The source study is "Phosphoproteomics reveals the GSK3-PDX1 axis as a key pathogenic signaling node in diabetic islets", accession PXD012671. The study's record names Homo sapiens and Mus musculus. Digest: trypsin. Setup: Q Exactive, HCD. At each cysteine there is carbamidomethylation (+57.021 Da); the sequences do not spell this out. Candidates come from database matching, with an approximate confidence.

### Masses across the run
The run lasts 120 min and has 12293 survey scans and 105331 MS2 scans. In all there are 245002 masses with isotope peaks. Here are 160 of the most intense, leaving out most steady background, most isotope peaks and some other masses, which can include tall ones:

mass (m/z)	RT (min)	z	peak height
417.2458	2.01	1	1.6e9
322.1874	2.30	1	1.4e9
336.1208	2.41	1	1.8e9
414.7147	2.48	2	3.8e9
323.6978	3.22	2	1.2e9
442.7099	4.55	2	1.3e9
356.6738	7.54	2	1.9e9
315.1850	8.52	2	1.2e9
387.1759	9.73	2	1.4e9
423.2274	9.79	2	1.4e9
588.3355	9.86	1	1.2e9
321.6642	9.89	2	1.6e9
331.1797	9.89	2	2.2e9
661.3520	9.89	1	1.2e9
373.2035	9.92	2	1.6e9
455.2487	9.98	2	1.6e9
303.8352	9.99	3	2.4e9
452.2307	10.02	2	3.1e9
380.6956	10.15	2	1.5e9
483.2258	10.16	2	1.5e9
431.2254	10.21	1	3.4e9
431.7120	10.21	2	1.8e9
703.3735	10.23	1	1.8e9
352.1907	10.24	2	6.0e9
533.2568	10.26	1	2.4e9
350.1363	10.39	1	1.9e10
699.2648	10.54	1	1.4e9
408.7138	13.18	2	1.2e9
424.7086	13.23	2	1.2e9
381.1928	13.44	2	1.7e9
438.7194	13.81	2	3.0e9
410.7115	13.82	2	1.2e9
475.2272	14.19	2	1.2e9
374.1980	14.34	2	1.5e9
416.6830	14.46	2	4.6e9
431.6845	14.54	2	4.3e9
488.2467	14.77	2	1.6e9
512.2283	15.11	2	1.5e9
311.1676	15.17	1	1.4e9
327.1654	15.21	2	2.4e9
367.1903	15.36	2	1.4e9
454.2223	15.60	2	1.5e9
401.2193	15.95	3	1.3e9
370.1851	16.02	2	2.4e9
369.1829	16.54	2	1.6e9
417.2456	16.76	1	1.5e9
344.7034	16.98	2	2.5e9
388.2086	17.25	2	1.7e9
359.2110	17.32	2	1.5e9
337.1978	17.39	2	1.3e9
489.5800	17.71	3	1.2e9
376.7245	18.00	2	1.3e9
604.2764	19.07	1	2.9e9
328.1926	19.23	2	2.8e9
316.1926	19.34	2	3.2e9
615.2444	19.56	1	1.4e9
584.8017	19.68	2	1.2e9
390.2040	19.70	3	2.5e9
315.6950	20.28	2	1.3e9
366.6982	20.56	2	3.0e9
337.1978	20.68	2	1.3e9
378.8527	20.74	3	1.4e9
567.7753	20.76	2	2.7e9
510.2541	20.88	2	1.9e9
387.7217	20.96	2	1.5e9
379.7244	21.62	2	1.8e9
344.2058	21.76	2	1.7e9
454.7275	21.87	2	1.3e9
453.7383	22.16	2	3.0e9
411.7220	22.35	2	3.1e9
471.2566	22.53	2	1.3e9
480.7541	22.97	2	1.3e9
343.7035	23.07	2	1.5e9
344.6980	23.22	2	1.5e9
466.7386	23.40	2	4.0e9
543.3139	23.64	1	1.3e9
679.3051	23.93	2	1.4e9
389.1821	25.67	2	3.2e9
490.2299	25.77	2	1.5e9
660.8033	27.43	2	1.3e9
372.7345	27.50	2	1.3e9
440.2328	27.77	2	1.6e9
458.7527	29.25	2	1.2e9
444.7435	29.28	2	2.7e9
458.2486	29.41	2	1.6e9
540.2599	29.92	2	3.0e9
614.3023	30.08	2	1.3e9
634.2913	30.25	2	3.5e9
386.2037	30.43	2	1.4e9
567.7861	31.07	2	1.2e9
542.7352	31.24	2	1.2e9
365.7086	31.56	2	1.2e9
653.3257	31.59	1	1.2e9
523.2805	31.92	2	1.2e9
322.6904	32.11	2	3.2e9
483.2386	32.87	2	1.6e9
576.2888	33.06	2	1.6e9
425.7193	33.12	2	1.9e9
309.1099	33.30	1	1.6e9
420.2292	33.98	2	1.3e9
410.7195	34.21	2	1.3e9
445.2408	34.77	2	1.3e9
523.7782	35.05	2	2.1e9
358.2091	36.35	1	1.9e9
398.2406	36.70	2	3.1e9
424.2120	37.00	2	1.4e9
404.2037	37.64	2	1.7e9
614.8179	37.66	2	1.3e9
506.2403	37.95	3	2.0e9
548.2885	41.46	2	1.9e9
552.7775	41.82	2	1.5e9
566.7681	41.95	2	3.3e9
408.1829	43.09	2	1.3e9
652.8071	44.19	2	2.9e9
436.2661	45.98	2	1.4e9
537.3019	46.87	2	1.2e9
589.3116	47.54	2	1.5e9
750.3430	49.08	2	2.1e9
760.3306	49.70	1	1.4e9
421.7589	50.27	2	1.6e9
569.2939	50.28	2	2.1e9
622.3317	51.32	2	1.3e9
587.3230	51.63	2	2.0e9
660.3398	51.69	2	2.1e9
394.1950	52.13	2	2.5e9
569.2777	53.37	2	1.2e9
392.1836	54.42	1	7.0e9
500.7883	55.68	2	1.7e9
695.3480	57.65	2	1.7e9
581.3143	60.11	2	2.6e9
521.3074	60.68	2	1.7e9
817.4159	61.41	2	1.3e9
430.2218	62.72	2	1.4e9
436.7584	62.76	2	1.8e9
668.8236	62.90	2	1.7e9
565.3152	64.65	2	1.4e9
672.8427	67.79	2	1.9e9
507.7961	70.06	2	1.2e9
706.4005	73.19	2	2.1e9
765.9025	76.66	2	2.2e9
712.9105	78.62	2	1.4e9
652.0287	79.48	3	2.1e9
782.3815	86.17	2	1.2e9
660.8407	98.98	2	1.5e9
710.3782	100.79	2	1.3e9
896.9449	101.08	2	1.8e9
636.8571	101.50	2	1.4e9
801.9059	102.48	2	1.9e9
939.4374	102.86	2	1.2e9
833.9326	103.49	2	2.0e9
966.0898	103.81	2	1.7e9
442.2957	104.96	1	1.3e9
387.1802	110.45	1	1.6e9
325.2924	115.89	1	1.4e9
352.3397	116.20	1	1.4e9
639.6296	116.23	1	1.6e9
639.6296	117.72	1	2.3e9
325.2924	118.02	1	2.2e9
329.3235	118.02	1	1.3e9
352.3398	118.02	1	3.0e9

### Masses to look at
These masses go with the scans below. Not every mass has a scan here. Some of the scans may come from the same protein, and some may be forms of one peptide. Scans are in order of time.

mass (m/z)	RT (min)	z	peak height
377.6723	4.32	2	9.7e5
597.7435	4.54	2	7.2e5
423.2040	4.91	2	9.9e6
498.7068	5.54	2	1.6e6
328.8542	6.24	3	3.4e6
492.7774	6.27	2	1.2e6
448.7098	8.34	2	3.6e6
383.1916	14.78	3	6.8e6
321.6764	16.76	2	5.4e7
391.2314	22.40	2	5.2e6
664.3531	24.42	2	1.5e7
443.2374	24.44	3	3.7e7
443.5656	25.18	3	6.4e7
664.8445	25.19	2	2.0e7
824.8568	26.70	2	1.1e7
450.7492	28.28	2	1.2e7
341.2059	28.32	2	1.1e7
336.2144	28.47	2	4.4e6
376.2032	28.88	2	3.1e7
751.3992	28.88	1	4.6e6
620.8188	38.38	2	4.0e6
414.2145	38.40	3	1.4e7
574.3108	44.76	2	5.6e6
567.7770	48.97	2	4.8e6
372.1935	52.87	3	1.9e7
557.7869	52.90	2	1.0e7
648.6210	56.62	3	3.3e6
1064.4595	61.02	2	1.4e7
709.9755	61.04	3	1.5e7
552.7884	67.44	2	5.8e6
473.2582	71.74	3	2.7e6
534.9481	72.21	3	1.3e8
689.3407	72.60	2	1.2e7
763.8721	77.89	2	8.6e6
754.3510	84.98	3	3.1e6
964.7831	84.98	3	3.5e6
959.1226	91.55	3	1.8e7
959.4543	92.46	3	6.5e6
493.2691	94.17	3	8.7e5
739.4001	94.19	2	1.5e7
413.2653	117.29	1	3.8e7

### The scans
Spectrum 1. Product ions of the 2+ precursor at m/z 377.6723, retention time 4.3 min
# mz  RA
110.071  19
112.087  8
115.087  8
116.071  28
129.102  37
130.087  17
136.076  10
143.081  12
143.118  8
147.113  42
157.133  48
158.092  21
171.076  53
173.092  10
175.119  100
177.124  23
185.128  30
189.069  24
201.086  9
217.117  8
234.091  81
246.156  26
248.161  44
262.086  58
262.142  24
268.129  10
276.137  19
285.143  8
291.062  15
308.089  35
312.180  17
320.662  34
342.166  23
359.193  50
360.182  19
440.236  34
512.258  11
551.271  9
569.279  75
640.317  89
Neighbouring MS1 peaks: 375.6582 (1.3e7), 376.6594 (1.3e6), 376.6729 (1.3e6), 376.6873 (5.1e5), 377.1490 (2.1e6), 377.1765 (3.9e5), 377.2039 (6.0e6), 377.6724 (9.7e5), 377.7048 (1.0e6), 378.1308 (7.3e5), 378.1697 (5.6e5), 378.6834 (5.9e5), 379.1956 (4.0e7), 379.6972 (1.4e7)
Ion assignments:
y1	147.113
y1-H2O	129.102
y1-NH3	130.087
imm. Y	136.076
Possible peptides: {"TGDGNYK": "possible"}
Protein: Stearoyl-CoA desaturase (SCD, O00767), if the peptide is right

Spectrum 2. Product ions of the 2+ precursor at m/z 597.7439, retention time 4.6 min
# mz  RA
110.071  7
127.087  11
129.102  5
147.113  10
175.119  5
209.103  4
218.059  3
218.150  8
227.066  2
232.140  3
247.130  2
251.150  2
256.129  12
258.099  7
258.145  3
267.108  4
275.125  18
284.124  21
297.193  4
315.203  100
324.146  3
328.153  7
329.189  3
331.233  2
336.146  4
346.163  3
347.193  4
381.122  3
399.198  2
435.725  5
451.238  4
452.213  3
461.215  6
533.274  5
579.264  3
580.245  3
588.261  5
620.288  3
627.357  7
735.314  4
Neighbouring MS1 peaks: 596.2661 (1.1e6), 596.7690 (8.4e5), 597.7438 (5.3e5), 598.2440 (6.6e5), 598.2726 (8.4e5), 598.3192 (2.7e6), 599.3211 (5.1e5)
Ion assignments:
y1	147.113
y1-H2O	129.102
y6	735.314
y5	620.288
y2-H2O	258.145
b2-H2O	227.066
Possible peptides: {"EDNTDTDQEK": "probable"}
Protein: Kinesin-like protein KIF21A (KIF21A, Q7Z4S6)

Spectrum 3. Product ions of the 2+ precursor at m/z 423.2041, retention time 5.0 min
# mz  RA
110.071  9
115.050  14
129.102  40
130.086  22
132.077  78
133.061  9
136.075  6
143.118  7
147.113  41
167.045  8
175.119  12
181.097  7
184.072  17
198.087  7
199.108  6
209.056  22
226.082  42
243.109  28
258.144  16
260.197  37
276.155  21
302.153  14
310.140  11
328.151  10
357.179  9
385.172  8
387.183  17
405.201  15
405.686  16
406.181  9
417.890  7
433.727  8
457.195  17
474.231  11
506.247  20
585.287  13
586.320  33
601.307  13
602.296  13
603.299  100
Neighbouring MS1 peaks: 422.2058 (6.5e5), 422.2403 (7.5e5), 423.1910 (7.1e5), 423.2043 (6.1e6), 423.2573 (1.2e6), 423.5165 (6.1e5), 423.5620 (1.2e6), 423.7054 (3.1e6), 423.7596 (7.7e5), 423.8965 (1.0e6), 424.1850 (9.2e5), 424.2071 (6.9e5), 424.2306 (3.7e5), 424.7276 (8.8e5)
Ion assignments:
y5	603.299
b2-NH3	226.082
y1	147.113
y1-H2O	129.102
b2	243.109
y1-NH3	130.086
y2	276.155
y4	506.247
internal PTEE	457.195
y2-H2O	258.144
y3	405.201
y5^2+	302.153
y5-H2O	585.287
internal PTE-H2O	310.140
internal PTE	328.151
y6-H2O^2+	357.179
internal PT-H2O	181.097
internal PT	199.108
Possible peptides: {"NQPTEEK": "confident"}
Protein: N(4)-(beta-N-acetylglucosaminyl)-L-asparaginase (AGA, P20933)

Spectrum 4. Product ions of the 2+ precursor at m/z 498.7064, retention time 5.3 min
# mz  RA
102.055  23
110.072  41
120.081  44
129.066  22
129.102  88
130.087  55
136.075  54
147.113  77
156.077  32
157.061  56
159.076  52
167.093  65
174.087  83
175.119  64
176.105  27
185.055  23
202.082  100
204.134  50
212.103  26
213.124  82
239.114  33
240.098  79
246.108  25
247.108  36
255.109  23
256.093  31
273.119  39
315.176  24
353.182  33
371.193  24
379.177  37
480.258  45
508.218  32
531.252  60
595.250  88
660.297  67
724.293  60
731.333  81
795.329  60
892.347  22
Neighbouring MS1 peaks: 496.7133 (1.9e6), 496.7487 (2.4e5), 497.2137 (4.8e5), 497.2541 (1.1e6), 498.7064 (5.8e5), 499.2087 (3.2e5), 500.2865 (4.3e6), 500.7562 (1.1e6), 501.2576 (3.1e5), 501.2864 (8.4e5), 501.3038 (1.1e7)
Ion assignments:
b2	202.082
y5	595.250
a2	174.087
y7-CH4SO	731.333
y6-CH4SO	660.297
y1	175.119
y5-CH4SO	531.252
y7	795.329
y6	724.293
b3	273.119
y3	379.177
y4	508.218
b3-NH3	256.093
y3-CH4SO	315.176
b3-H2O	255.109
b2-NH3	185.055
imm. E	102.055
Possible peptides: {"NSAESEGM(ox)R": "confident"}
Protein: Xaa-Pro aminopeptidase 1 (XPNPEP1, Q9NQW7)

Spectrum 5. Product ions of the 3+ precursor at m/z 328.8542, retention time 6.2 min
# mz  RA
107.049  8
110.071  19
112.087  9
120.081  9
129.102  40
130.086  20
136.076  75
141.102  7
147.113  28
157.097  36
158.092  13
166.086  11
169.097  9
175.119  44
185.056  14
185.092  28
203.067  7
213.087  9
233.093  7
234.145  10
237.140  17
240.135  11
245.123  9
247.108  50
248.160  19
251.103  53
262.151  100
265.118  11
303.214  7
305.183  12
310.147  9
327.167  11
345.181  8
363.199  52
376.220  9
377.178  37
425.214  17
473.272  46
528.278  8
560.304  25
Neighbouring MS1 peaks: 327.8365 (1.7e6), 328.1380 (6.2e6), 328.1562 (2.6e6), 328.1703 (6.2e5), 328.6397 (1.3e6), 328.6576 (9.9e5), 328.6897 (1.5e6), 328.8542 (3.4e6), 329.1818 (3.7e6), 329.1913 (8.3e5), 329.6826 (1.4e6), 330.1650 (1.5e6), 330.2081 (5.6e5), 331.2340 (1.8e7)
Ion assignments:
y1-H2O	129.102
y1	147.113
y1-NH3	130.086
y2	248.160
imm. H	110.071
y6-NH3^2+	327.167
y3-H2O	345.181
Possible peptides: {"KVSHVADTK": "probable"}
Protein: Melanoma-associated antigen D2 (MAGED2, Q9UNF1)

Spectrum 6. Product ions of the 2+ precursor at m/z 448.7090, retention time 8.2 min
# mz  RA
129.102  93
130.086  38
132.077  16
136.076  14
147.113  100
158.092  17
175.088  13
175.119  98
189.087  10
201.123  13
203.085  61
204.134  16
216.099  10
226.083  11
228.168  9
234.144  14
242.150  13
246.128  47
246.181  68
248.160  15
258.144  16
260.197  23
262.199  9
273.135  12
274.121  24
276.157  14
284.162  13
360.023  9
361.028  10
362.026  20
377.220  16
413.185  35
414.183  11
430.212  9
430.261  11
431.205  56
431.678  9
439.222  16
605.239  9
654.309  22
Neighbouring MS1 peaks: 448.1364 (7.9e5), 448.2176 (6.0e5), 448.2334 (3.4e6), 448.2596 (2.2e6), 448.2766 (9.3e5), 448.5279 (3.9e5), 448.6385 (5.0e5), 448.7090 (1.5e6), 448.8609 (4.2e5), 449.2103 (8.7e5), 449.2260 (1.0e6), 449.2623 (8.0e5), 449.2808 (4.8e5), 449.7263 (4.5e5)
Ion assignments:
y1	147.113
y1-H2O	129.102
y1-NH3	130.086
y5	654.309
y2-H2O	258.144
y3	439.222
imm. Y	136.076
y2	276.157
b2-NH3	226.083
Possible peptides: {"NQSQYEK": "probable"}
Protein: Kinesin-like protein KIF21A (KIF21A, Q7Z4S6)

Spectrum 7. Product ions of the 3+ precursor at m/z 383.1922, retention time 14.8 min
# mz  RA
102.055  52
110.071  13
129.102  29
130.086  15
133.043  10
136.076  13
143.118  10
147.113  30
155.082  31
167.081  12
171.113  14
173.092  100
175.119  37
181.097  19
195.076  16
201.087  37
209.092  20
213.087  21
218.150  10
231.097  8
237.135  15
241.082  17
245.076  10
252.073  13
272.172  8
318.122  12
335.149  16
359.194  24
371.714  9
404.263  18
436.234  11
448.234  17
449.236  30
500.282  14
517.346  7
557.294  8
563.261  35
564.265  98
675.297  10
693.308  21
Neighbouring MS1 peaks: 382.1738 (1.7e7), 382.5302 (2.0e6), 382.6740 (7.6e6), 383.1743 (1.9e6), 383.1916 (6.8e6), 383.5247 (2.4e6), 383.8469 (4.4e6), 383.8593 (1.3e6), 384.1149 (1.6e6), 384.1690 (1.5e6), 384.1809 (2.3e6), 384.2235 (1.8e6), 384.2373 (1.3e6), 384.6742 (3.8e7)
Ion assignments:
a1	102.055
y1	147.113
y1-H2O	129.102
y3	404.263
b2-H2O	241.082
y1-NH3	130.086
y7-H2O^2+	436.234
y6-H2O^2+	371.714
a2	231.097
y4	517.346
Possible peptides: {"EEEENLTRK": "probable"}
Protein: Cx9C motif-containing protein 4 (CMC4, P56277)

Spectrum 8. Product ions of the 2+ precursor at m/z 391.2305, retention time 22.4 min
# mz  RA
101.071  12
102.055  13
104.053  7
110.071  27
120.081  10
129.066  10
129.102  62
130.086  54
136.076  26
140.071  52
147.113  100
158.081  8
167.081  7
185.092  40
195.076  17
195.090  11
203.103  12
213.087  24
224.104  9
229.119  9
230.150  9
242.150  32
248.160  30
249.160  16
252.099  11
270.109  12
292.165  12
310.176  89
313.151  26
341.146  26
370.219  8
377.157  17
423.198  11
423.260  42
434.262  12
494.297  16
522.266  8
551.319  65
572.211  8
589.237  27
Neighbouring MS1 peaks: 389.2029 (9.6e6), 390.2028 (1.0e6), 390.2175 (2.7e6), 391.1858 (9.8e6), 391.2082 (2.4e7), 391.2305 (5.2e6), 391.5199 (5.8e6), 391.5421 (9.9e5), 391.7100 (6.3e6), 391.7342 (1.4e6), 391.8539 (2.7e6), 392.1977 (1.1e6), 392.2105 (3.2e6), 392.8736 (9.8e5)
Ion assignments:
y1	147.113
y1-H2O	129.102
y1-NH3	130.086
imm. H	110.071
imm. E	102.055
b2	195.090
b4	423.198
b5	522.266
Possible peptides: {"GHVEVLK": "likely", "LSSFVTK": "unlikely"}
The fragments do not clearly separate these candidates.
Protein: 2-5A-dependent ribonuclease (RNASEL, Q05823), if the peptide is right

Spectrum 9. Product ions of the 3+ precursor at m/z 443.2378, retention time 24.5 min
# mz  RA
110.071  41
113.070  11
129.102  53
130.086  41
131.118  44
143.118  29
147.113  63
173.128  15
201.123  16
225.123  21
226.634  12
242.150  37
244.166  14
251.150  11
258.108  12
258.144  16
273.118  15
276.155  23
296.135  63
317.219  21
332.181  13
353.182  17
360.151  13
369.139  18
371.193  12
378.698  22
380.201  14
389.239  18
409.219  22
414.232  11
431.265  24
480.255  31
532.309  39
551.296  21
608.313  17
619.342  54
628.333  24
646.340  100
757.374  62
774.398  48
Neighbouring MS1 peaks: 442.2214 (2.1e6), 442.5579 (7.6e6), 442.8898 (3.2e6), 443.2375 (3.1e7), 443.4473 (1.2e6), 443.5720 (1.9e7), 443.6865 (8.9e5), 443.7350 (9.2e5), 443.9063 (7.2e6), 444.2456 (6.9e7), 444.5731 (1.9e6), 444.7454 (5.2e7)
Ion assignments:
y1	147.113
b3	296.135
y6	619.342
y1-H2O	129.102
imm. H	110.071
y1-NH3	130.086
y5	532.309
b5	480.255
y4	431.265
b6^2+	276.155
b4	409.219
b6	551.296
y3	317.219
b7	608.313
y5-NH3^2+	258.144
internal TNG	273.118
y8-H2O^2+	380.201
internal STNG	360.151
y4-NH3	414.232
internal HI	251.150
Possible peptides: {"TGHIAAGTSTNGIK": "confident"}
Protein: N(4)-(beta-N-acetylglucosaminyl)-L-asparaginase (AGA, P20933)

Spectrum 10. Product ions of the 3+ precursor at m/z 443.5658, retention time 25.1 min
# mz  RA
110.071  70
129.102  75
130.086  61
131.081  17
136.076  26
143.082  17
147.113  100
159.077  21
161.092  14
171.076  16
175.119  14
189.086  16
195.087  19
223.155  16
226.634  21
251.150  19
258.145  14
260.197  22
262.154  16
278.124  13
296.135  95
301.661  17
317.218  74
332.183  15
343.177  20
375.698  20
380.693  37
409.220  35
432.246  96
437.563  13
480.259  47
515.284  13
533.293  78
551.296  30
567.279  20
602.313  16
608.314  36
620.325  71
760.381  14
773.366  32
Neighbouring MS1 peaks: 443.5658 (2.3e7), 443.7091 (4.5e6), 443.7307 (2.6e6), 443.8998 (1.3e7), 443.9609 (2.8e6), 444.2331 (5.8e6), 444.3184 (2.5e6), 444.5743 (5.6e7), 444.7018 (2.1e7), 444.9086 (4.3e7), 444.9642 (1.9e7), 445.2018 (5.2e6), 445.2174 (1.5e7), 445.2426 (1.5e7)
Against scan 9, the neutral mass is about 0.98 Da heavier. The peaks in common include scan 9's b3, b4, b5, b6, b7, y1 and y3. Shifted by that mass: scan 9's y4 to 432.246, y5 to 533.293, y6 to 620.325.
Ion assignments:
y1	147.113
y4	432.246
b3	296.135
y5	533.293
y1-H2O	129.102
y3	317.218
y6	620.325
imm. H	110.071
y1-NH3	130.086
b5	480.259
y8-H2O^2+	380.693
b7	608.314
b4	409.220
b6	551.296
y2	260.197
b2	159.077
internal HI	251.150
internal GH	195.087
a2	131.081
y6-H2O^2+	301.661
internal AA	143.082
internal HI-CO	223.155
internal TS	189.086
y6-H2O	602.313
internal TS-H2O	171.076
y5-H2O^2+	258.145
y8-H2O	760.381
internal TS-CO	161.092
y5-H2O	515.284
b3-H2O	278.124
precursor-H2O^3+	437.563
Possible peptides: {"TGHIAAGTSTN(deam)GIK": "confident"}
Protein: N(4)-(beta-N-acetylglucosaminyl)-L-asparaginase (AGA, P20933)

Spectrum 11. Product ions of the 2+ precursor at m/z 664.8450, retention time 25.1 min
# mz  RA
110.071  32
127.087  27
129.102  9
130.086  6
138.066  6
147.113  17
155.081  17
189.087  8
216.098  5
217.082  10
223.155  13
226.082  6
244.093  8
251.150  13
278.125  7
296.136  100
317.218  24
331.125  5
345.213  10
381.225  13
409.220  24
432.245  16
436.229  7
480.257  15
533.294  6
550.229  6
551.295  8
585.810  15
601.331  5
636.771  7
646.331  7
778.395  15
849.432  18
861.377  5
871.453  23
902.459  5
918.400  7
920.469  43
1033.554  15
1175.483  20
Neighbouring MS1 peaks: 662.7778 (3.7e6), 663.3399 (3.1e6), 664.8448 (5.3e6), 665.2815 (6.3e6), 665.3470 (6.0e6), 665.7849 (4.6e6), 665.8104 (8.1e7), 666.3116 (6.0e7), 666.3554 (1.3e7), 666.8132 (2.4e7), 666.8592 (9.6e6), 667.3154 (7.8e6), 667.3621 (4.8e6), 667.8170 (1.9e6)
Same neutral mass as scan 10, in a different charge state and at about the same time. The peaks in common include that scan's b3, b4, b5, b6, y1, y3, y4 and y5.
Ion assignments:
b3	296.136
y10	920.469
imm. H	110.071
y3	317.218
b4	409.220
y9	849.432
y1	147.113
y4	432.245
b5	480.257
y12^2+	585.810
y11	1033.554
y8	778.395
internal HI-CO	223.155
a4	381.225
internal HI	251.150
internal TN(deam)	217.082
y1-H2O	129.102
internal TS	189.087
b6	551.295
b3-H2O	278.125
y1-NH3	130.086
y5	533.294
y10-H2O	902.459
Possible peptides: {"TGHIAAGTSTN(deam)GIK": "confident"}
Protein: N(4)-(beta-N-acetylglucosaminyl)-L-asparaginase (AGA, P20933)

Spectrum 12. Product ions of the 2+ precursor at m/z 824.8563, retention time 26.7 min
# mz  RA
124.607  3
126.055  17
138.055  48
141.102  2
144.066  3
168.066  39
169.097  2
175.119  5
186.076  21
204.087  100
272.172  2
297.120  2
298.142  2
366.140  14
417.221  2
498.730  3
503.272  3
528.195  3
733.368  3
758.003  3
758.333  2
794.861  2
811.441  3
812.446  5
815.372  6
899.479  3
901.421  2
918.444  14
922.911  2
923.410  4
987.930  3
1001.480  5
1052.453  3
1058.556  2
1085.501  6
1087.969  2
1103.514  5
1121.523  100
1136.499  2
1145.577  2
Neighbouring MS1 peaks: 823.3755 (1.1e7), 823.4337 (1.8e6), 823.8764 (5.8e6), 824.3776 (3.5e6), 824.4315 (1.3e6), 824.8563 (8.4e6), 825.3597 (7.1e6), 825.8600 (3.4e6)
Ion assignments:
ox HexNAc	204.087
Y1	1121.523
ox HexNAc fragment	138.055
ox HexNAc-2H2O	168.066
ox HexNAc-H2O	186.076
ox HexHexNAc	366.140
Y0	918.444
y1	175.119
y4	503.272
ox HexNAc fragment	144.066
y6	733.368
ox Hex2HexNAc	528.195
Possible peptides: {"N(HexNAc2Hex2)ATEAAWR": "probable"}
Protein: N(4)-(beta-N-acetylglucosaminyl)-L-asparaginase (AGA, P20933)

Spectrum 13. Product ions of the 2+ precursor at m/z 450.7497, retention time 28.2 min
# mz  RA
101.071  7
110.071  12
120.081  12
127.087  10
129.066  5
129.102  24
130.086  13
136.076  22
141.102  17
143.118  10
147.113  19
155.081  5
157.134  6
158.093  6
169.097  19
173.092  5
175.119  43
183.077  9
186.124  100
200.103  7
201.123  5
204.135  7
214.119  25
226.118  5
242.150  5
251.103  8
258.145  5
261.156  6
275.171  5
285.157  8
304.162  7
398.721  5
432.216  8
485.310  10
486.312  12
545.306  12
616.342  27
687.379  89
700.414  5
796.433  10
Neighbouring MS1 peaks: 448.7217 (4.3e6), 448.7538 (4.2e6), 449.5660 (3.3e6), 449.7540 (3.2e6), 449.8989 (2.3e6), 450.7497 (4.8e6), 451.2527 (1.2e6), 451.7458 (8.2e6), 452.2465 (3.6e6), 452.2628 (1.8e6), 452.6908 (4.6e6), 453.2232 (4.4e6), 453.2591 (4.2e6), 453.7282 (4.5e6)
Ion assignments:
a2	186.124
y6	687.379
y1	175.119
y5	616.342
b2	214.119
y4	545.306
b3	285.157
y3	432.216
y2	304.162
imm. Q	101.071
y1-NH3	158.093
internal LQ	242.150
Possible peptides: {"NVAALQER": "confident"}
Protein: GRIP1-associated protein 1 (GRIPAP1, Q4V328)

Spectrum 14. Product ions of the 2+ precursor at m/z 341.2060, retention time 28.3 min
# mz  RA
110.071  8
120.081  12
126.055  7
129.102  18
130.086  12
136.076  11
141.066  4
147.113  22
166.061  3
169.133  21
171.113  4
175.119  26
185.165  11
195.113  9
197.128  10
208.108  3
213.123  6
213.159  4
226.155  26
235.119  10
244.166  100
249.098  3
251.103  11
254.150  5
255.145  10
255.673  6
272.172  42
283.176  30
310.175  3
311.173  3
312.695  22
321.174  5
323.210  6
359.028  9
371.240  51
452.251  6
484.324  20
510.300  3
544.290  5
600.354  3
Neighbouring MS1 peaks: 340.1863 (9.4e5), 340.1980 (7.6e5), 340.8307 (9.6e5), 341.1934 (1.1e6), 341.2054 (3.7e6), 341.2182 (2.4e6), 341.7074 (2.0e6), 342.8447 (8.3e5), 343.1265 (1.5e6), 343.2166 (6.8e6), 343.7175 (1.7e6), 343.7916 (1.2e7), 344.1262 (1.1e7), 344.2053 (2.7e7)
Ion assignments:
y3	371.240
y2	272.172
a4	283.176
y1	175.119
y6^2+	312.695
y4	484.324
y2-NH3	255.145
internal GT(-h2o)I	254.150
b4	311.173
Possible peptides: {"GGT(-h2o)IVPR": "probable"}
Protein: Neutral alpha-glucosidase AB (GANAB, Q14697)

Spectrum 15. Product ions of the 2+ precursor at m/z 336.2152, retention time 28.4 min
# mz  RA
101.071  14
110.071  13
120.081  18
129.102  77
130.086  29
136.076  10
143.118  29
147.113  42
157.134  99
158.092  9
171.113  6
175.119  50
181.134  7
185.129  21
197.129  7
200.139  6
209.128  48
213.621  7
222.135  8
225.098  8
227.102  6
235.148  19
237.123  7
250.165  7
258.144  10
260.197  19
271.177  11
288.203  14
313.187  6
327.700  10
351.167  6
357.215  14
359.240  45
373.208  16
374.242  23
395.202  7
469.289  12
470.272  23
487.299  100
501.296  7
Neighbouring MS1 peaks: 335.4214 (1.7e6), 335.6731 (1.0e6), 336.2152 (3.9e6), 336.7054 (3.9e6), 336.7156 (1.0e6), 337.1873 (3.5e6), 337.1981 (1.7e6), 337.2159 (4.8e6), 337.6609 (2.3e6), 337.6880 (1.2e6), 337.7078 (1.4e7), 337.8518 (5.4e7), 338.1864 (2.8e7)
Ion assignments:
y5	487.299
a2	157.134
y1	175.119
y3	359.240
internal IG-CO	143.118
y5-NH3	470.272
b2	185.129
y2	288.203
y2-NH3	271.177
precursor-NH3^2+	327.700
y1-NH3	158.092
internal IG	171.113
b4	313.187
Possible peptides: {"AIGAALR": "probable"}
Protein: Protein Wnt-10b (Wnt10b, P48614, Mus musculus)

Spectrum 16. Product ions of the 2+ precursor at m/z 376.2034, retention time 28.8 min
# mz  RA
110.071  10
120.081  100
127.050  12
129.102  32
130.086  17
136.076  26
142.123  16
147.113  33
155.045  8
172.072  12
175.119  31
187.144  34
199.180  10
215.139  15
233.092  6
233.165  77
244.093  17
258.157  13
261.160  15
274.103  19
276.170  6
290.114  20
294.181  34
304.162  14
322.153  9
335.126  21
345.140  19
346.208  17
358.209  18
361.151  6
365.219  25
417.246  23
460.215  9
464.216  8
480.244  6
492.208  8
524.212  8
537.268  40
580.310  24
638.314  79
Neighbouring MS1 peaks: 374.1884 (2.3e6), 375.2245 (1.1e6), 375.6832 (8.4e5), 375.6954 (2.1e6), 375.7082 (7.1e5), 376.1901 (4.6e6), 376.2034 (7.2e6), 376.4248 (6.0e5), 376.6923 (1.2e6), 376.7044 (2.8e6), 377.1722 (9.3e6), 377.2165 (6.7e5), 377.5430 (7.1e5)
Ion assignments:
imm. F	120.081
y6	638.314
y5	537.268
a2	187.144
y2	294.181
y1	147.113
y1-H2O	129.102
y3	365.219
internal TGD	274.103
internal TGDA	345.140
y1-NH3	130.086
internal GDA	244.093
b2	215.139
y4	480.244
y2-H2O	276.170
Possible peptides: {"ITGDAFK": "probable"}
Protein: Far upstream element-binding protein 3 (FUBP3, Q96I24)

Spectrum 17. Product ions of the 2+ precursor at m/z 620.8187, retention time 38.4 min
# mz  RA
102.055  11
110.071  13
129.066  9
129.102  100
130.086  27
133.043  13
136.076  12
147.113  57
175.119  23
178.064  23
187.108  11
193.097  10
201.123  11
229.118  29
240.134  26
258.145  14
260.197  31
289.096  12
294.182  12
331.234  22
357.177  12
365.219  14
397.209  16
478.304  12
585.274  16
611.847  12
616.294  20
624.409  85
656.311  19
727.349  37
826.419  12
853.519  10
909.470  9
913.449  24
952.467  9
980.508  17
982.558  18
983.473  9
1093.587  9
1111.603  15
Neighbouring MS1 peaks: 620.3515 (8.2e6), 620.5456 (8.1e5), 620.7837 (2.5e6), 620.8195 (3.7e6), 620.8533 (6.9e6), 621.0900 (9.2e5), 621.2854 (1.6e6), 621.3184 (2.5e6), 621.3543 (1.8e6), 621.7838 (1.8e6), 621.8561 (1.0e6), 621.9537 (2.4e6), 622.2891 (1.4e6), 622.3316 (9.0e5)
Ion assignments:
y7	727.349
b2	229.118
y9	913.449
y1	175.119
y6	656.311
y5	585.274
b4-H2O	397.209
imm. H	110.071
y8	826.419
a2	201.123
Possible peptides: {"IDVSVAAGHTDR": "confident"}
Protein: GRIP1-associated protein 1 (GRIPAP1, Q4V328)
Likely co-fragmented peptide: KEETQPPVALK, charge 2, m/z 620.35; its peaks: y1 147.113, b2 258.145, y2 260.197, y3 331.234, b5 616.294, y6 624.409, y8 853.519, b8 909.470, b9 980.508, y9 982.558, b10 1093.587, y10 1111.603

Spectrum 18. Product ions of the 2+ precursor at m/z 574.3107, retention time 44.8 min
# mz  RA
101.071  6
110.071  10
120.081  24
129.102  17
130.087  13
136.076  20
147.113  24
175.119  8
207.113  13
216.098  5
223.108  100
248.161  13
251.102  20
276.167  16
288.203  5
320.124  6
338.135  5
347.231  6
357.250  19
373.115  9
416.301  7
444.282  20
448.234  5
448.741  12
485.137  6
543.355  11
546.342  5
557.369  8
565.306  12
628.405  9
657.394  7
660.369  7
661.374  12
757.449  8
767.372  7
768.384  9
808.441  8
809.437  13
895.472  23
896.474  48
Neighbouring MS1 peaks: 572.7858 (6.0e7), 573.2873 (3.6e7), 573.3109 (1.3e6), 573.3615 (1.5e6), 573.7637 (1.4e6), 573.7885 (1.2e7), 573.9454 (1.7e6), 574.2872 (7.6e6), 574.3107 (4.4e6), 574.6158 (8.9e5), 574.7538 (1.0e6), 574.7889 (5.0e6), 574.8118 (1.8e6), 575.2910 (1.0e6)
Ion assignments:
imm. F	120.081
y1	147.113
y1-H2O	129.102
y1-NH3	130.087
y2	248.161
precursor-H2O^2+	565.306
y5	543.355
y6	657.394
a1	101.071
y3	347.231
b2	216.098
Possible peptides: {"QSFQNPVVTK": "confident"}
Protein: E3 ubiquitin-protein ligase RNF113A (RNF113A, O15541)

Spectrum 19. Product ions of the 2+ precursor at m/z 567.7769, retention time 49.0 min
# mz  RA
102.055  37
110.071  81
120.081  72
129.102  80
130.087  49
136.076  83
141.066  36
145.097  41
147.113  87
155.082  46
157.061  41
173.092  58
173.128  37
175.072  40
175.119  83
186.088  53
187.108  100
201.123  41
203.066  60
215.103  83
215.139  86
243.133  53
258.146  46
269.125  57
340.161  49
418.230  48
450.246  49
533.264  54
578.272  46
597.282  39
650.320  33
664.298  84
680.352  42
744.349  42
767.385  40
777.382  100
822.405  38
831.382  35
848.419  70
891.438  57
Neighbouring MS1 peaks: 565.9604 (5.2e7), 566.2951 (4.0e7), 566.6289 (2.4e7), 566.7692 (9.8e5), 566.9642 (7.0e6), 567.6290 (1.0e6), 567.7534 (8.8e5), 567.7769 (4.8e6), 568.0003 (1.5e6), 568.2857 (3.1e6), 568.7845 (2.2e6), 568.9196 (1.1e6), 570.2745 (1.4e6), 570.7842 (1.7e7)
Ion assignments:
y7	777.382
y1	147.113
y6	664.298
y1-H2O	129.102
y8	848.419
b4-H2O	269.125
b3	186.088
b5-H2O	340.161
y1-NH3	130.087
y4	418.230
y2-H2O	258.146
imm. E	102.055
Possible peptides: {"GGATALMDAAEK": "confident"}
Protein: 2-5A-dependent ribonuclease (RNASEL, Q05823)

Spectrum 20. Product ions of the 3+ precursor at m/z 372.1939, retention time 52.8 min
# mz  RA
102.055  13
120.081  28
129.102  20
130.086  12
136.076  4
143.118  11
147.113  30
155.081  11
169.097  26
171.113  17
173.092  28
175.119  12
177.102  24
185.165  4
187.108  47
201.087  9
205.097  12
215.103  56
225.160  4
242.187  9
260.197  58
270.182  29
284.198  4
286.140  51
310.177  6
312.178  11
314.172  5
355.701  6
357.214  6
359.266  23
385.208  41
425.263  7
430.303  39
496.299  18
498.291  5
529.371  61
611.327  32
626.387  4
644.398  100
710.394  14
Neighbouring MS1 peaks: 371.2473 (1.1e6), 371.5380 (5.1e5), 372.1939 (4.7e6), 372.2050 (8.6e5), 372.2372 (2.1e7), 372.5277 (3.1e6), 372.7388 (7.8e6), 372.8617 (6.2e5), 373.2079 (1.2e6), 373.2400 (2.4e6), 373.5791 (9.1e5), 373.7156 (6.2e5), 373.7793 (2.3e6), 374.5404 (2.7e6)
Ion assignments:
y5	611.327
imm. F	120.081
a2	173.092
y4	496.299
y6	710.394
imm. E	102.055
y1	175.119
y2	312.178
b2	201.087
y3	425.263
y6^2+	355.701
Possible peptides: {"AEGFVDALHR": "confident"}
Protein: Far upstream element-binding protein 3 (FUBP3, Q96I24)

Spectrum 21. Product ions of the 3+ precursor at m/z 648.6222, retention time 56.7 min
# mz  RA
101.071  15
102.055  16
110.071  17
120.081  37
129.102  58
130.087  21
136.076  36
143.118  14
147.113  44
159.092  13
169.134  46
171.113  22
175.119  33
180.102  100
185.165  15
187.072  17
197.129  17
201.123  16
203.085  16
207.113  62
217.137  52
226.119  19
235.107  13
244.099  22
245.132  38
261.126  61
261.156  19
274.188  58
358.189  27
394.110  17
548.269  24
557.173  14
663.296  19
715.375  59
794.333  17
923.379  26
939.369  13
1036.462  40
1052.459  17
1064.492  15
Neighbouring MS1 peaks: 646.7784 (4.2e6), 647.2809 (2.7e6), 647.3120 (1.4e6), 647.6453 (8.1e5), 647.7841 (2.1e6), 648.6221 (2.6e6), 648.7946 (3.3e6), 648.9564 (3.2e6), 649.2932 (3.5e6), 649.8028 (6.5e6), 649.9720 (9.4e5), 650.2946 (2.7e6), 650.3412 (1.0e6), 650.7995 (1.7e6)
Ion assignments:
y6	715.375
y2	274.188
imm. Y	136.076
y1	175.119
y6^2+	358.189
b3	394.110
imm. E	102.055
imm. Q	101.071
b4	557.173
Possible peptides: {"MM(ox)DYLQGSGETPQTDVR": "possible", "M(ox)MDYLQGSGETPQTDVR": "unlikely"}
Too few site-determining ions to place the modification firmly.
Protein: Neutral alpha-glucosidase AB (GANAB, Q14697)
Likely co-fragmented peptide: LM(ox)IEMDGTENK, charge 2, m/z 648.79; its peaks: y1 147.113, b2 261.126, y2 261.156, y5 548.269, y6 663.296, y7 794.333, y8 923.379, y9 1036.462

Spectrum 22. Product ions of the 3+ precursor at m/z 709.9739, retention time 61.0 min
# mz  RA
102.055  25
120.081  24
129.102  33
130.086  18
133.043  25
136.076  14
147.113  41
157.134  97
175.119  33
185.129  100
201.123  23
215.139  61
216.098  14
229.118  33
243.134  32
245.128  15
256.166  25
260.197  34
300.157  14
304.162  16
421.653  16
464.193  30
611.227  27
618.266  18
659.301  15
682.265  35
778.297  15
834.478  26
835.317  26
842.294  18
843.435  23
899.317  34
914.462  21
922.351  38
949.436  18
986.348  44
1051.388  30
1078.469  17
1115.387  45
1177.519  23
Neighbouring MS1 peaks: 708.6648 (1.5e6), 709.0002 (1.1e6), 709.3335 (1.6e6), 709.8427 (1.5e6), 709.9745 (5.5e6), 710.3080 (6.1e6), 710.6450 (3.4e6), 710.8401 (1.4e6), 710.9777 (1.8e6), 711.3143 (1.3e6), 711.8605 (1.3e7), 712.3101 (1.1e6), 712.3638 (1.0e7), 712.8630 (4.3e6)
Ion assignments:
b2	185.129
a2	157.134
y9	1115.387
y8	986.348
y8-CH4SO	922.351
y5	682.265
y7	899.317
internal LD	229.118
y1	175.119
y3	464.193
y9-CH4SO	1051.388
y4	611.227
y7-CH4SO	835.317
imm. E	102.055
imm. C(cam)	133.043
b3	256.166
internal LD-CO	201.123
b11	914.462
y5-CH4SO	618.266
y6	842.294
y2	304.162
y6^2+	421.653
y6-CH4SO	778.297
internal ASG	216.098
internal ALD	300.157
Possible peptides: {"ALASGGSALDAVESGCAM(ox)CER": "confident"}
Protein: N(4)-(beta-N-acetylglucosaminyl)-L-asparaginase (AGA, P20933)

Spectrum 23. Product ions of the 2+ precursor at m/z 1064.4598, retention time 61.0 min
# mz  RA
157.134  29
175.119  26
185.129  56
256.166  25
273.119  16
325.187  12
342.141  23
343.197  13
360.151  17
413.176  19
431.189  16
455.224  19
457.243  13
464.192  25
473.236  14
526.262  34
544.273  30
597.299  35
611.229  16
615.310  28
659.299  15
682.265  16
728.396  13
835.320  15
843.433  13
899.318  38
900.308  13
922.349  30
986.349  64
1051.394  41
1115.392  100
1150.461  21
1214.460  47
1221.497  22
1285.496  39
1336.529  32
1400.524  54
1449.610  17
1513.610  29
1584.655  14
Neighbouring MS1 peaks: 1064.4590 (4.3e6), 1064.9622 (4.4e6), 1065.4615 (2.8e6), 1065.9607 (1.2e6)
Same neutral mass as scan 22, in a different charge state and at about the same time. Recurring here: that scan's b3, y1, y3, y4, y5, y7, y8 and y9.
Ion assignments:
y9	1115.392
y8	986.349
b2	185.129
y12	1400.524
y10	1214.460
y9-CH4SO	1051.394
y11	1285.496
y7	899.318
b8-H2O	597.299
b7-H2O	526.262
y12-CH4SO	1336.529
b7	544.273
y8-CH4SO	922.349
y13	1513.610
a2	157.134
b8	615.310
y1	175.119
y3	464.192
b3	256.166
y11-CH4SO	1221.497
y10-CH4SO	1150.461
y13-CH4SO	1449.610
y5	682.265
y4	611.229
internal ASGG	273.119
y7-CH4SO	835.320
y14	1584.655
b4	343.197
b6	457.243
b9	728.396
b4-H2O	325.187
Possible peptides: {"ALASGGSALDAVESGCAM(ox)CER": "confident"}
Protein: N(4)-(beta-N-acetylglucosaminyl)-L-asparaginase (AGA, P20933)

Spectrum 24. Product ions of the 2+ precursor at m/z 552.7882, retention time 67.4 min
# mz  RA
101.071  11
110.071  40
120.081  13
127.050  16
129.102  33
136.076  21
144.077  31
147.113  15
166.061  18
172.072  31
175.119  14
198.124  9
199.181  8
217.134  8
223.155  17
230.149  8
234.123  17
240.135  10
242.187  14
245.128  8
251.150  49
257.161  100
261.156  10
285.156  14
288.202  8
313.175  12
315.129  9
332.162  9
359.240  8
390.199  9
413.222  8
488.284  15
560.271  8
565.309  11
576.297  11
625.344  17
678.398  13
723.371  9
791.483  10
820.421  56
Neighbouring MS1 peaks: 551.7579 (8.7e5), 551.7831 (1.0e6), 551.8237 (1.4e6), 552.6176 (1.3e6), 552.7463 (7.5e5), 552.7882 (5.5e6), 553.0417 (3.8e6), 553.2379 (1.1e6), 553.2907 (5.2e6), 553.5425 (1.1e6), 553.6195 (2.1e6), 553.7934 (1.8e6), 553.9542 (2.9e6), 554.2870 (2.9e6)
Ion assignments:
a3	257.161
y8	820.421
y1-H2O	129.102
y1	147.113
y2-H2O	242.187
b3	285.156
a1	101.071
internal SML	332.162
y7	723.371
Possible peptides: {"QVGPSASSMLK": "probable"}
Protein: Sulfatase modifying factor 1 (Sumf1, F6QZU1, Mus musculus)

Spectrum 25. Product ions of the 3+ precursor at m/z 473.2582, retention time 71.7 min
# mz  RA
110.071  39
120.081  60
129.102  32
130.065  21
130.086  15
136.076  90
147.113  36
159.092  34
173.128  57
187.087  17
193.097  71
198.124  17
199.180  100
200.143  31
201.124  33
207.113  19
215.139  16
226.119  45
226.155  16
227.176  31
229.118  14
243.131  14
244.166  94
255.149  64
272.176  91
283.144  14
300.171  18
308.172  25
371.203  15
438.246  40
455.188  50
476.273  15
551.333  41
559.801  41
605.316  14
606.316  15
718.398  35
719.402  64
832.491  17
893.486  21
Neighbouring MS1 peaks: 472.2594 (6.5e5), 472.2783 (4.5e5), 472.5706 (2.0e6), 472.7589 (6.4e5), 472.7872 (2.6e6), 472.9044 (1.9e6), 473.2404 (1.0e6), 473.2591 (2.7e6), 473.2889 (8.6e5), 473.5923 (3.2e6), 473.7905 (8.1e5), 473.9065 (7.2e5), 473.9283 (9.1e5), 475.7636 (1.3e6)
Ion assignments:
y2	244.166
a2	272.176
internal PQND	455.188
y10^2+	559.801
y5	551.333
y4	438.246
imm. H	110.071
y1	147.113
imm. W	159.092
y1-H2O	129.102
internal LGH	308.172
y8	893.486
b2	300.171
y2-H2O	226.155
y1-NH3	130.086
Possible peptides: {"WIPQNDLLGHPK": "likely", "WLPQNDLLGHPK": "unlikely"}
The sequence fits with Ile and with Leu.
Protein: UDP-glucuronosyltransferase 2B7 (UGT2B7, P16662) (or a close relative)

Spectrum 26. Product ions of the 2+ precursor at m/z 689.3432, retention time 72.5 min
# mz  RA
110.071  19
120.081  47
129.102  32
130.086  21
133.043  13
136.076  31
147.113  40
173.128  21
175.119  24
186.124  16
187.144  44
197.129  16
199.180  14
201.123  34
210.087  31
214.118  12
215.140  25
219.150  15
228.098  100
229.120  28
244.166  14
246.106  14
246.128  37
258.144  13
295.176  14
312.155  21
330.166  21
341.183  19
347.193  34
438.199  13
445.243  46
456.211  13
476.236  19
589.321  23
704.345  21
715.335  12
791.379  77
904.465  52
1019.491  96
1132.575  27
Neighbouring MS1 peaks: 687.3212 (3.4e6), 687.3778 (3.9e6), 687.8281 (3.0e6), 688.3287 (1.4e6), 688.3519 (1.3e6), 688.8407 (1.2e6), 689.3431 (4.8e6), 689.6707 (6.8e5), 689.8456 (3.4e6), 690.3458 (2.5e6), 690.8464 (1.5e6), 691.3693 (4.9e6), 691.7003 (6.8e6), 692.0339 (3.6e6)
Ion assignments:
b3-H2O	228.098
y9	1019.491
y7	791.379
y8	904.465
internal TL-CO	187.144
y1	147.113
internal LS	201.123
y3	347.193
y1-H2O	129.102
internal LD	229.120
y10	1132.575
internal TL	215.140
y5	589.321
internal LS-CO	173.128
y1-NH3	130.086
y6	704.345
y3-NH3	330.166
y4	476.236
b4-H2O	341.183
internal TL-H2O	197.129
b3	246.106
b5-H2O	456.211
y2-H2O	258.144
Possible peptides: {"GSTLDLSDLEAEK": "confident"}
Protein: Stearoyl-CoA desaturase (SCD, O00767)

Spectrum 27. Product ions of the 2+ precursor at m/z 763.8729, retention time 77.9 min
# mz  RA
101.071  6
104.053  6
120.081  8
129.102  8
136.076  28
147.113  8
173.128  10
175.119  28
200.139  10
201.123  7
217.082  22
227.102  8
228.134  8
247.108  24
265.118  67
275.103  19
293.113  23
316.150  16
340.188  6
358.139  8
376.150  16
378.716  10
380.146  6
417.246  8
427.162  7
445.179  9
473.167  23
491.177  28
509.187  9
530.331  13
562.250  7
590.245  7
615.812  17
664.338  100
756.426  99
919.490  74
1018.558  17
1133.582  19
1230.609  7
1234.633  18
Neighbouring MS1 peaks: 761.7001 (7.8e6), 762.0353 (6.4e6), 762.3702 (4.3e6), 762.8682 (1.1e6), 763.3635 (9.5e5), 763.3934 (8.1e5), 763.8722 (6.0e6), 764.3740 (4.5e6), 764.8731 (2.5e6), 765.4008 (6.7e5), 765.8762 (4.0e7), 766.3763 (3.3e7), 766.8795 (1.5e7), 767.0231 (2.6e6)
Ion assignments:
y6	756.426
y7	919.490
a2	265.118
b4-H2O	491.177
y1	175.119
imm. Y	136.076
b2	293.113
internal TD	217.082
b2-H2O	275.103
y9	1133.582
y10	1234.633
y8	1018.558
internal TDV	316.150
b3-H2O	376.150
y4	530.331
y6^2+	378.716
b4	509.187
y3	417.246
internal PE	227.102
b5-H2O	590.245
internal YTD	380.146
internal PEI	340.188
Possible peptides: {"EYTDVYPEIIER": "confident"}
Protein: Melanoma-associated antigen D2 (MAGED2, Q9UNF1) (or a close relative)

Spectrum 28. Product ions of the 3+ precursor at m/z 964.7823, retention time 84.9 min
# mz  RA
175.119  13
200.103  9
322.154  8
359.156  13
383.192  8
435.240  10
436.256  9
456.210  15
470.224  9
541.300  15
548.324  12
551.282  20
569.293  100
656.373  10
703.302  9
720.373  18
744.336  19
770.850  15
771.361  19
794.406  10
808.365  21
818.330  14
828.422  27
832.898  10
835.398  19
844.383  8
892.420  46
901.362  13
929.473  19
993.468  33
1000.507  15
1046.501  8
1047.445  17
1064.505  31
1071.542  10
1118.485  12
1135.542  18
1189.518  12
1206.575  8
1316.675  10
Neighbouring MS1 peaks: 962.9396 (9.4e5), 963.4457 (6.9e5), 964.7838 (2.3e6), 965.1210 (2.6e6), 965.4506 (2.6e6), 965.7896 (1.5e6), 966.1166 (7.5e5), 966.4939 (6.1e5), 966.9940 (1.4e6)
Ion assignments:
b6	569.293
y8	892.420
y9	993.468
y10	1064.505
y8-CH4SO	828.422
b6-H2O	551.282
y7	835.398
y9-CH4SO	929.473
y11	1135.542
y6	720.373
b5	456.210
y10-CH4SO	1000.507
a6	541.300
y1	175.119
b4	359.156
y4	548.324
y6-CH4SO	656.373
y11-CH4SO	1071.542
y3	435.240
b9	794.406
internal AGA	200.103
internal PIPGA	436.256
y10-H2O	1046.501
y12	1206.575
y2	322.154
Possible peptides: {"VGDSPIPGAGAYADDTAGAAAATGN(deam)GDILM(ox)R": "confident"}
Protein: N(4)-(beta-N-acetylglucosaminyl)-L-asparaginase (AGA, P20933)

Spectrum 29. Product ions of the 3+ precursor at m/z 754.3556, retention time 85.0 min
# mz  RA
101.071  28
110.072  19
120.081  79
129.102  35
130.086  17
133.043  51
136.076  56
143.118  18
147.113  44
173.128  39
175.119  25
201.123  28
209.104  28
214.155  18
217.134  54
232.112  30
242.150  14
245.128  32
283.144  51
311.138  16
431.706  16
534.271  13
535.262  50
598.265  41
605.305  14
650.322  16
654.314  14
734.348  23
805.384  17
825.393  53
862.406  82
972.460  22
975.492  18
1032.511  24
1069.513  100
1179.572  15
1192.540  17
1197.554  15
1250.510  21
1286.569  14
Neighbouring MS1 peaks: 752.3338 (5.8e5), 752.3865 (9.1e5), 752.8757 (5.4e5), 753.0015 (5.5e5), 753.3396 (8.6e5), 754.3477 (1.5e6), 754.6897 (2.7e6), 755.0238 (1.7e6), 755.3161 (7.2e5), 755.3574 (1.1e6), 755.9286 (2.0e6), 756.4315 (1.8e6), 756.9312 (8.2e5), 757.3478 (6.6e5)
Ion assignments:
y10	1069.513
b9	862.406
imm. F	120.081
internal PF-CO	217.134
y8	825.393
imm. C(cam)	133.043
y10^2+	535.262
y1	147.113
y5	598.265
y1-H2O	129.102
internal PF	245.128
b2	209.104
b11	1032.511
b7	734.348
y9	972.460
imm. H	110.072
b10	975.492
b12	1192.540
b8	805.384
y1-NH3	130.086
b9^2+	431.706
b6	605.305
y12	1286.569
internal AGI	242.150
b5	534.271
Possible peptides: {"AHPEVAEAGIGCPFAGVGCSFK": "confident"}
Protein: TNF receptor-associated factor 1 (TRAF1, Q13077)

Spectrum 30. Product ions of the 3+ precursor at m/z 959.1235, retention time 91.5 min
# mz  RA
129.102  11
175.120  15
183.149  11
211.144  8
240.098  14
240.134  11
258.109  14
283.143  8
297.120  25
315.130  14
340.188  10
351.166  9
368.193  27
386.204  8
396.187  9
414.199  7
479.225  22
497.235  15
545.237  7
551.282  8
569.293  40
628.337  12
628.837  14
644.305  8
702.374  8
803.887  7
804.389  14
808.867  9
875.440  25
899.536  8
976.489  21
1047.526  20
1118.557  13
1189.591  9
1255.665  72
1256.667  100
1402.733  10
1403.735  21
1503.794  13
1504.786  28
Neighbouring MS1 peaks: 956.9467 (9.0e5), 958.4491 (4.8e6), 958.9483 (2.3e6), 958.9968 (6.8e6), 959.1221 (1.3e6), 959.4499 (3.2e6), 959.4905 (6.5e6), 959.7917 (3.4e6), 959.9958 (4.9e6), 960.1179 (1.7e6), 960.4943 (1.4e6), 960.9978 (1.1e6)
Relative to scan 28, this peptide measures about 16.98 Da lighter. Shared peaks include that scan's b6 and y1. Moved by the same mass: that scan's y8 to 875.440, y9 to 976.489, y10 to 1047.526, y11 to 1118.557, y12 to 1189.591.
Ion assignments:
b6	569.293
y8	875.440
y9	976.489
y10	1047.526
y1	175.120
y11	1118.557
a2	129.102
y12	1189.591
b6-H2O	551.282
Possible peptides: {"VGDSPIPGAGAYADDTAGAAAATGNGDILMR": "possible"}
Protein: N(4)-(beta-N-acetylglucosaminyl)-L-asparaginase (AGA, P20933), if the peptide is right
Likely co-fragmented peptide: EQGVTFPSGDIQEQLIR, charge 2, m/z 958.99; its peaks: b2 258.109, b3 315.130, b4 414.199, y7 899.536, y11 1255.665, y12 1402.733

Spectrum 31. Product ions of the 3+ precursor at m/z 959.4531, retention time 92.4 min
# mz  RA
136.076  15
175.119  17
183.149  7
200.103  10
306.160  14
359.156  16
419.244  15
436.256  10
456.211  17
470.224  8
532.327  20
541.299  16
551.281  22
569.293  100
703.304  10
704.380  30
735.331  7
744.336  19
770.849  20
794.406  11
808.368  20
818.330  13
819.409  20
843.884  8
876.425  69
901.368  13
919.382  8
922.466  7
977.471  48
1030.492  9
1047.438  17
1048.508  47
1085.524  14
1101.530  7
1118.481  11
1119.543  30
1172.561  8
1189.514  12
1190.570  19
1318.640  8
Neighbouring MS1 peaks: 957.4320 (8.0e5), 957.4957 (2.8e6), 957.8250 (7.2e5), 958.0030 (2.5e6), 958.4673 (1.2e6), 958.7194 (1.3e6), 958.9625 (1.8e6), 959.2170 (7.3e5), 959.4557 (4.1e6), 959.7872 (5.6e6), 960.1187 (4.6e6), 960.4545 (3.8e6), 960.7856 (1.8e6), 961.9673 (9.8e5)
Relative to scan 28, this peptide measures about 15.99 Da lighter. Shared peaks include scan 28's b4, b5, b6, b9 and y1. Shifted by that mass: scan 28's y2 to 306.160, y3 to 419.244, y4 to 532.327, y6 to 704.380, y7 to 819.409.
Ion assignments:
b6	569.293
y8	876.425
y9	977.471
y10	1048.508
y11	1119.543
y6	704.380
b6-H2O	551.281
y4	532.327
y7	819.409
b5	456.211
y1	175.119
b4	359.156
a6	541.299
y3	419.244
imm. Y	136.076
b12	1085.524
y2	306.160
b9	794.406
internal AGA	200.103
internal PIPGA	436.256
y10-H2O	1030.492
y14	1318.640
y12-H2O	1172.561
y11-H2O	1101.530
b11	922.466
Possible peptides: {"VGDSPIPGAGAYADDTAGAAAATGN(deam)GDILMR": "confident"}
Protein: N(4)-(beta-N-acetylglucosaminyl)-L-asparaginase (AGA, P20933)

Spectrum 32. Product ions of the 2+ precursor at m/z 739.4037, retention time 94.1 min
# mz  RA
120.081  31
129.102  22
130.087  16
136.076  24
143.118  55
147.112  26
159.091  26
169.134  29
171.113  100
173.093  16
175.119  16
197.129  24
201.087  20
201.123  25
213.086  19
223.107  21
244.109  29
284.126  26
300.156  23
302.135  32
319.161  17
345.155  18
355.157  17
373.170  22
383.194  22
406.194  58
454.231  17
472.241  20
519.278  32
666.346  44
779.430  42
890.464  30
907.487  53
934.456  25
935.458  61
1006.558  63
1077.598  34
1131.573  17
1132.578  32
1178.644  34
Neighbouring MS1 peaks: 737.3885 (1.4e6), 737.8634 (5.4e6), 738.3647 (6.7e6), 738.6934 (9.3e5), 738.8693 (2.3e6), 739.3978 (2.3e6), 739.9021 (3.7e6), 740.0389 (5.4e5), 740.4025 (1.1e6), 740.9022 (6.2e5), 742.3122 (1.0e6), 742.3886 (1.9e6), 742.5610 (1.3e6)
Ion assignments:
b2	171.113
y9	1006.558
y4	406.194
a2	143.118
y8	907.487
y6	666.346
y7	779.430
y10	1077.598
y11	1178.644
y5	519.278
y3-NH3	302.135
imm. F	120.081
y8-NH3	890.464
y1	147.112
internal IS	201.123
b3	300.156
internal AETA	373.170
y1-H2O	129.102
b4-H2O	383.194
b5	472.241
internal AE	201.087
y3	319.161
b5-H2O	454.231
internal TA	173.093
y1-NH3	130.087
Possible peptides: {"VAETAVQLFISGDK": "probable"}
Protein: Eukaryotic peptide chain release factor subunit 1 (ETF1, P62495)

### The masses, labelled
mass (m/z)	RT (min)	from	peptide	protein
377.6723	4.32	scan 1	TGDGNYK (uncertain)	SCD, if the peptide is right
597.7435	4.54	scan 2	EDNTDTDQEK	KIF21A
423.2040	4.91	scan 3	NQPTEEK	AGA
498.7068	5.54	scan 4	NSAESEGM(ox)R	XPNPEP1
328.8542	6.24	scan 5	KVSHVADTK	MAGED2
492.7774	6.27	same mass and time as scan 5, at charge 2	KVSHVADTK	MAGED2
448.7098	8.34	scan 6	NQSQYEK	KIF21A
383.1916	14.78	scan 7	EEEENLTRK	CMC4
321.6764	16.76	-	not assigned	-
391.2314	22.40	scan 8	GHVEVLK (uncertain)	RNASEL, if the peptide is right
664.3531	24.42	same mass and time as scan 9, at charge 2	TGHIAAGTSTNGIK	AGA
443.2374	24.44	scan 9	TGHIAAGTSTNGIK	AGA
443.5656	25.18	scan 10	TGHIAAGTSTN(deam)GIK	AGA
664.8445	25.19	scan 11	TGHIAAGTSTN(deam)GIK	AGA
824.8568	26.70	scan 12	N(HexNAc2Hex2)ATEAAWR	AGA
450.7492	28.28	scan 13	NVAALQER	GRIPAP1
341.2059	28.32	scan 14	GGT(-h2o)IVPR	GANAB
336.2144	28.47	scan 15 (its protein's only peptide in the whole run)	AIGAALR	Wnt10b (rests on one peptide)
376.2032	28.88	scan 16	ITGDAFK	FUBP3
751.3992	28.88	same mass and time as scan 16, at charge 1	ITGDAFK	FUBP3
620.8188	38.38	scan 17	IDVSVAAGHTDR	GRIPAP1
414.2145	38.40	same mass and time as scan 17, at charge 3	IDVSVAAGHTDR	GRIPAP1
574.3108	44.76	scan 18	QSFQNPVVTK	RNF113A
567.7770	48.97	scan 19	GGATALMDAAEK	RNASEL
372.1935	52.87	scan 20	AEGFVDALHR	FUBP3
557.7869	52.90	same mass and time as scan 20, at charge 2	AEGFVDALHR	FUBP3
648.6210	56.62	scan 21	MM(ox)DYLQGSGETPQTDVR (site uncertain)	GANAB
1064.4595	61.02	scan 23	ALASGGSALDAVESGCAM(ox)CER	AGA
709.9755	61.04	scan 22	ALASGGSALDAVESGCAM(ox)CER	AGA
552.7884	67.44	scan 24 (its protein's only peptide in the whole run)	QVGPSASSMLK	Sumf1 (rests on one peptide)
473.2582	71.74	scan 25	WIPQNDLLGHPK (I or L uncertain)	UGT2B7 (or a close relative)
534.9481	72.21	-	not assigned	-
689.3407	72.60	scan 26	GSTLDLSDLEAEK	SCD
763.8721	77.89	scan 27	EYTDVYPEIIER	MAGED2 (or a close relative)
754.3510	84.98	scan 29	AHPEVAEAGIGCPFAGVGCSFK	TRAF1
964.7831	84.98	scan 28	VGDSPIPGAGAYADDTAGAAAATGN(deam)GDILM(ox)R	AGA
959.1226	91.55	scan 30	VGDSPIPGAGAYADDTAGAAAATGNGDILMR (uncertain)	AGA, if the peptide is right
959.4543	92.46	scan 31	VGDSPIPGAGAYADDTAGAAAATGN(deam)GDILMR	AGA
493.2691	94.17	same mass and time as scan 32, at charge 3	VAETAVQLFISGDK	ETF1
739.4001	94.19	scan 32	VAETAVQLFISGDK	ETF1
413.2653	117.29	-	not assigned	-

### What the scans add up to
- Scans 2 and 6: 2 peptides of Kinesin-like protein KIF21A (KIF21A, Q7Z4S6). These scans cover residues 576-585 and 748-754 of its 1674 residues.
- Scans 3, 9, 10, 11, 12, 22, 23, 28 and 31: 5 peptides of N(4)-(beta-N-acetylglucosaminyl)-L-asparaginase (AGA, P20933). These scans cover residues 38-66, 215-228, 235-265 and 336-342 of its 346 residues. Scan 30 may belong here too.
- Scans 5 and 27: 2 peptides of Melanoma-associated antigen D2 (MAGED2, Q9UNF1). These scans cover residues 125-133 and 312-323 of its 606 residues. 1 of the peptides could also come from a close relative.
- Scans 13 and 17: 2 peptides of GRIP1-associated protein 1 (GRIPAP1, Q4V328). These scans cover residues 150-157 and 759-770 of its 841 residues.
- Scans 14 and 21: 2 peptides of Neutral alpha-glucosidase AB (GANAB, Q14697). These scans cover residues 338-354 and 806-812 of its 944 residues.
- Scans 16 and 20: 2 peptides of Far upstream element-binding protein 3 (FUBP3, Q96I24). These scans cover residues 16-25 and 214-220 of its 572 residues.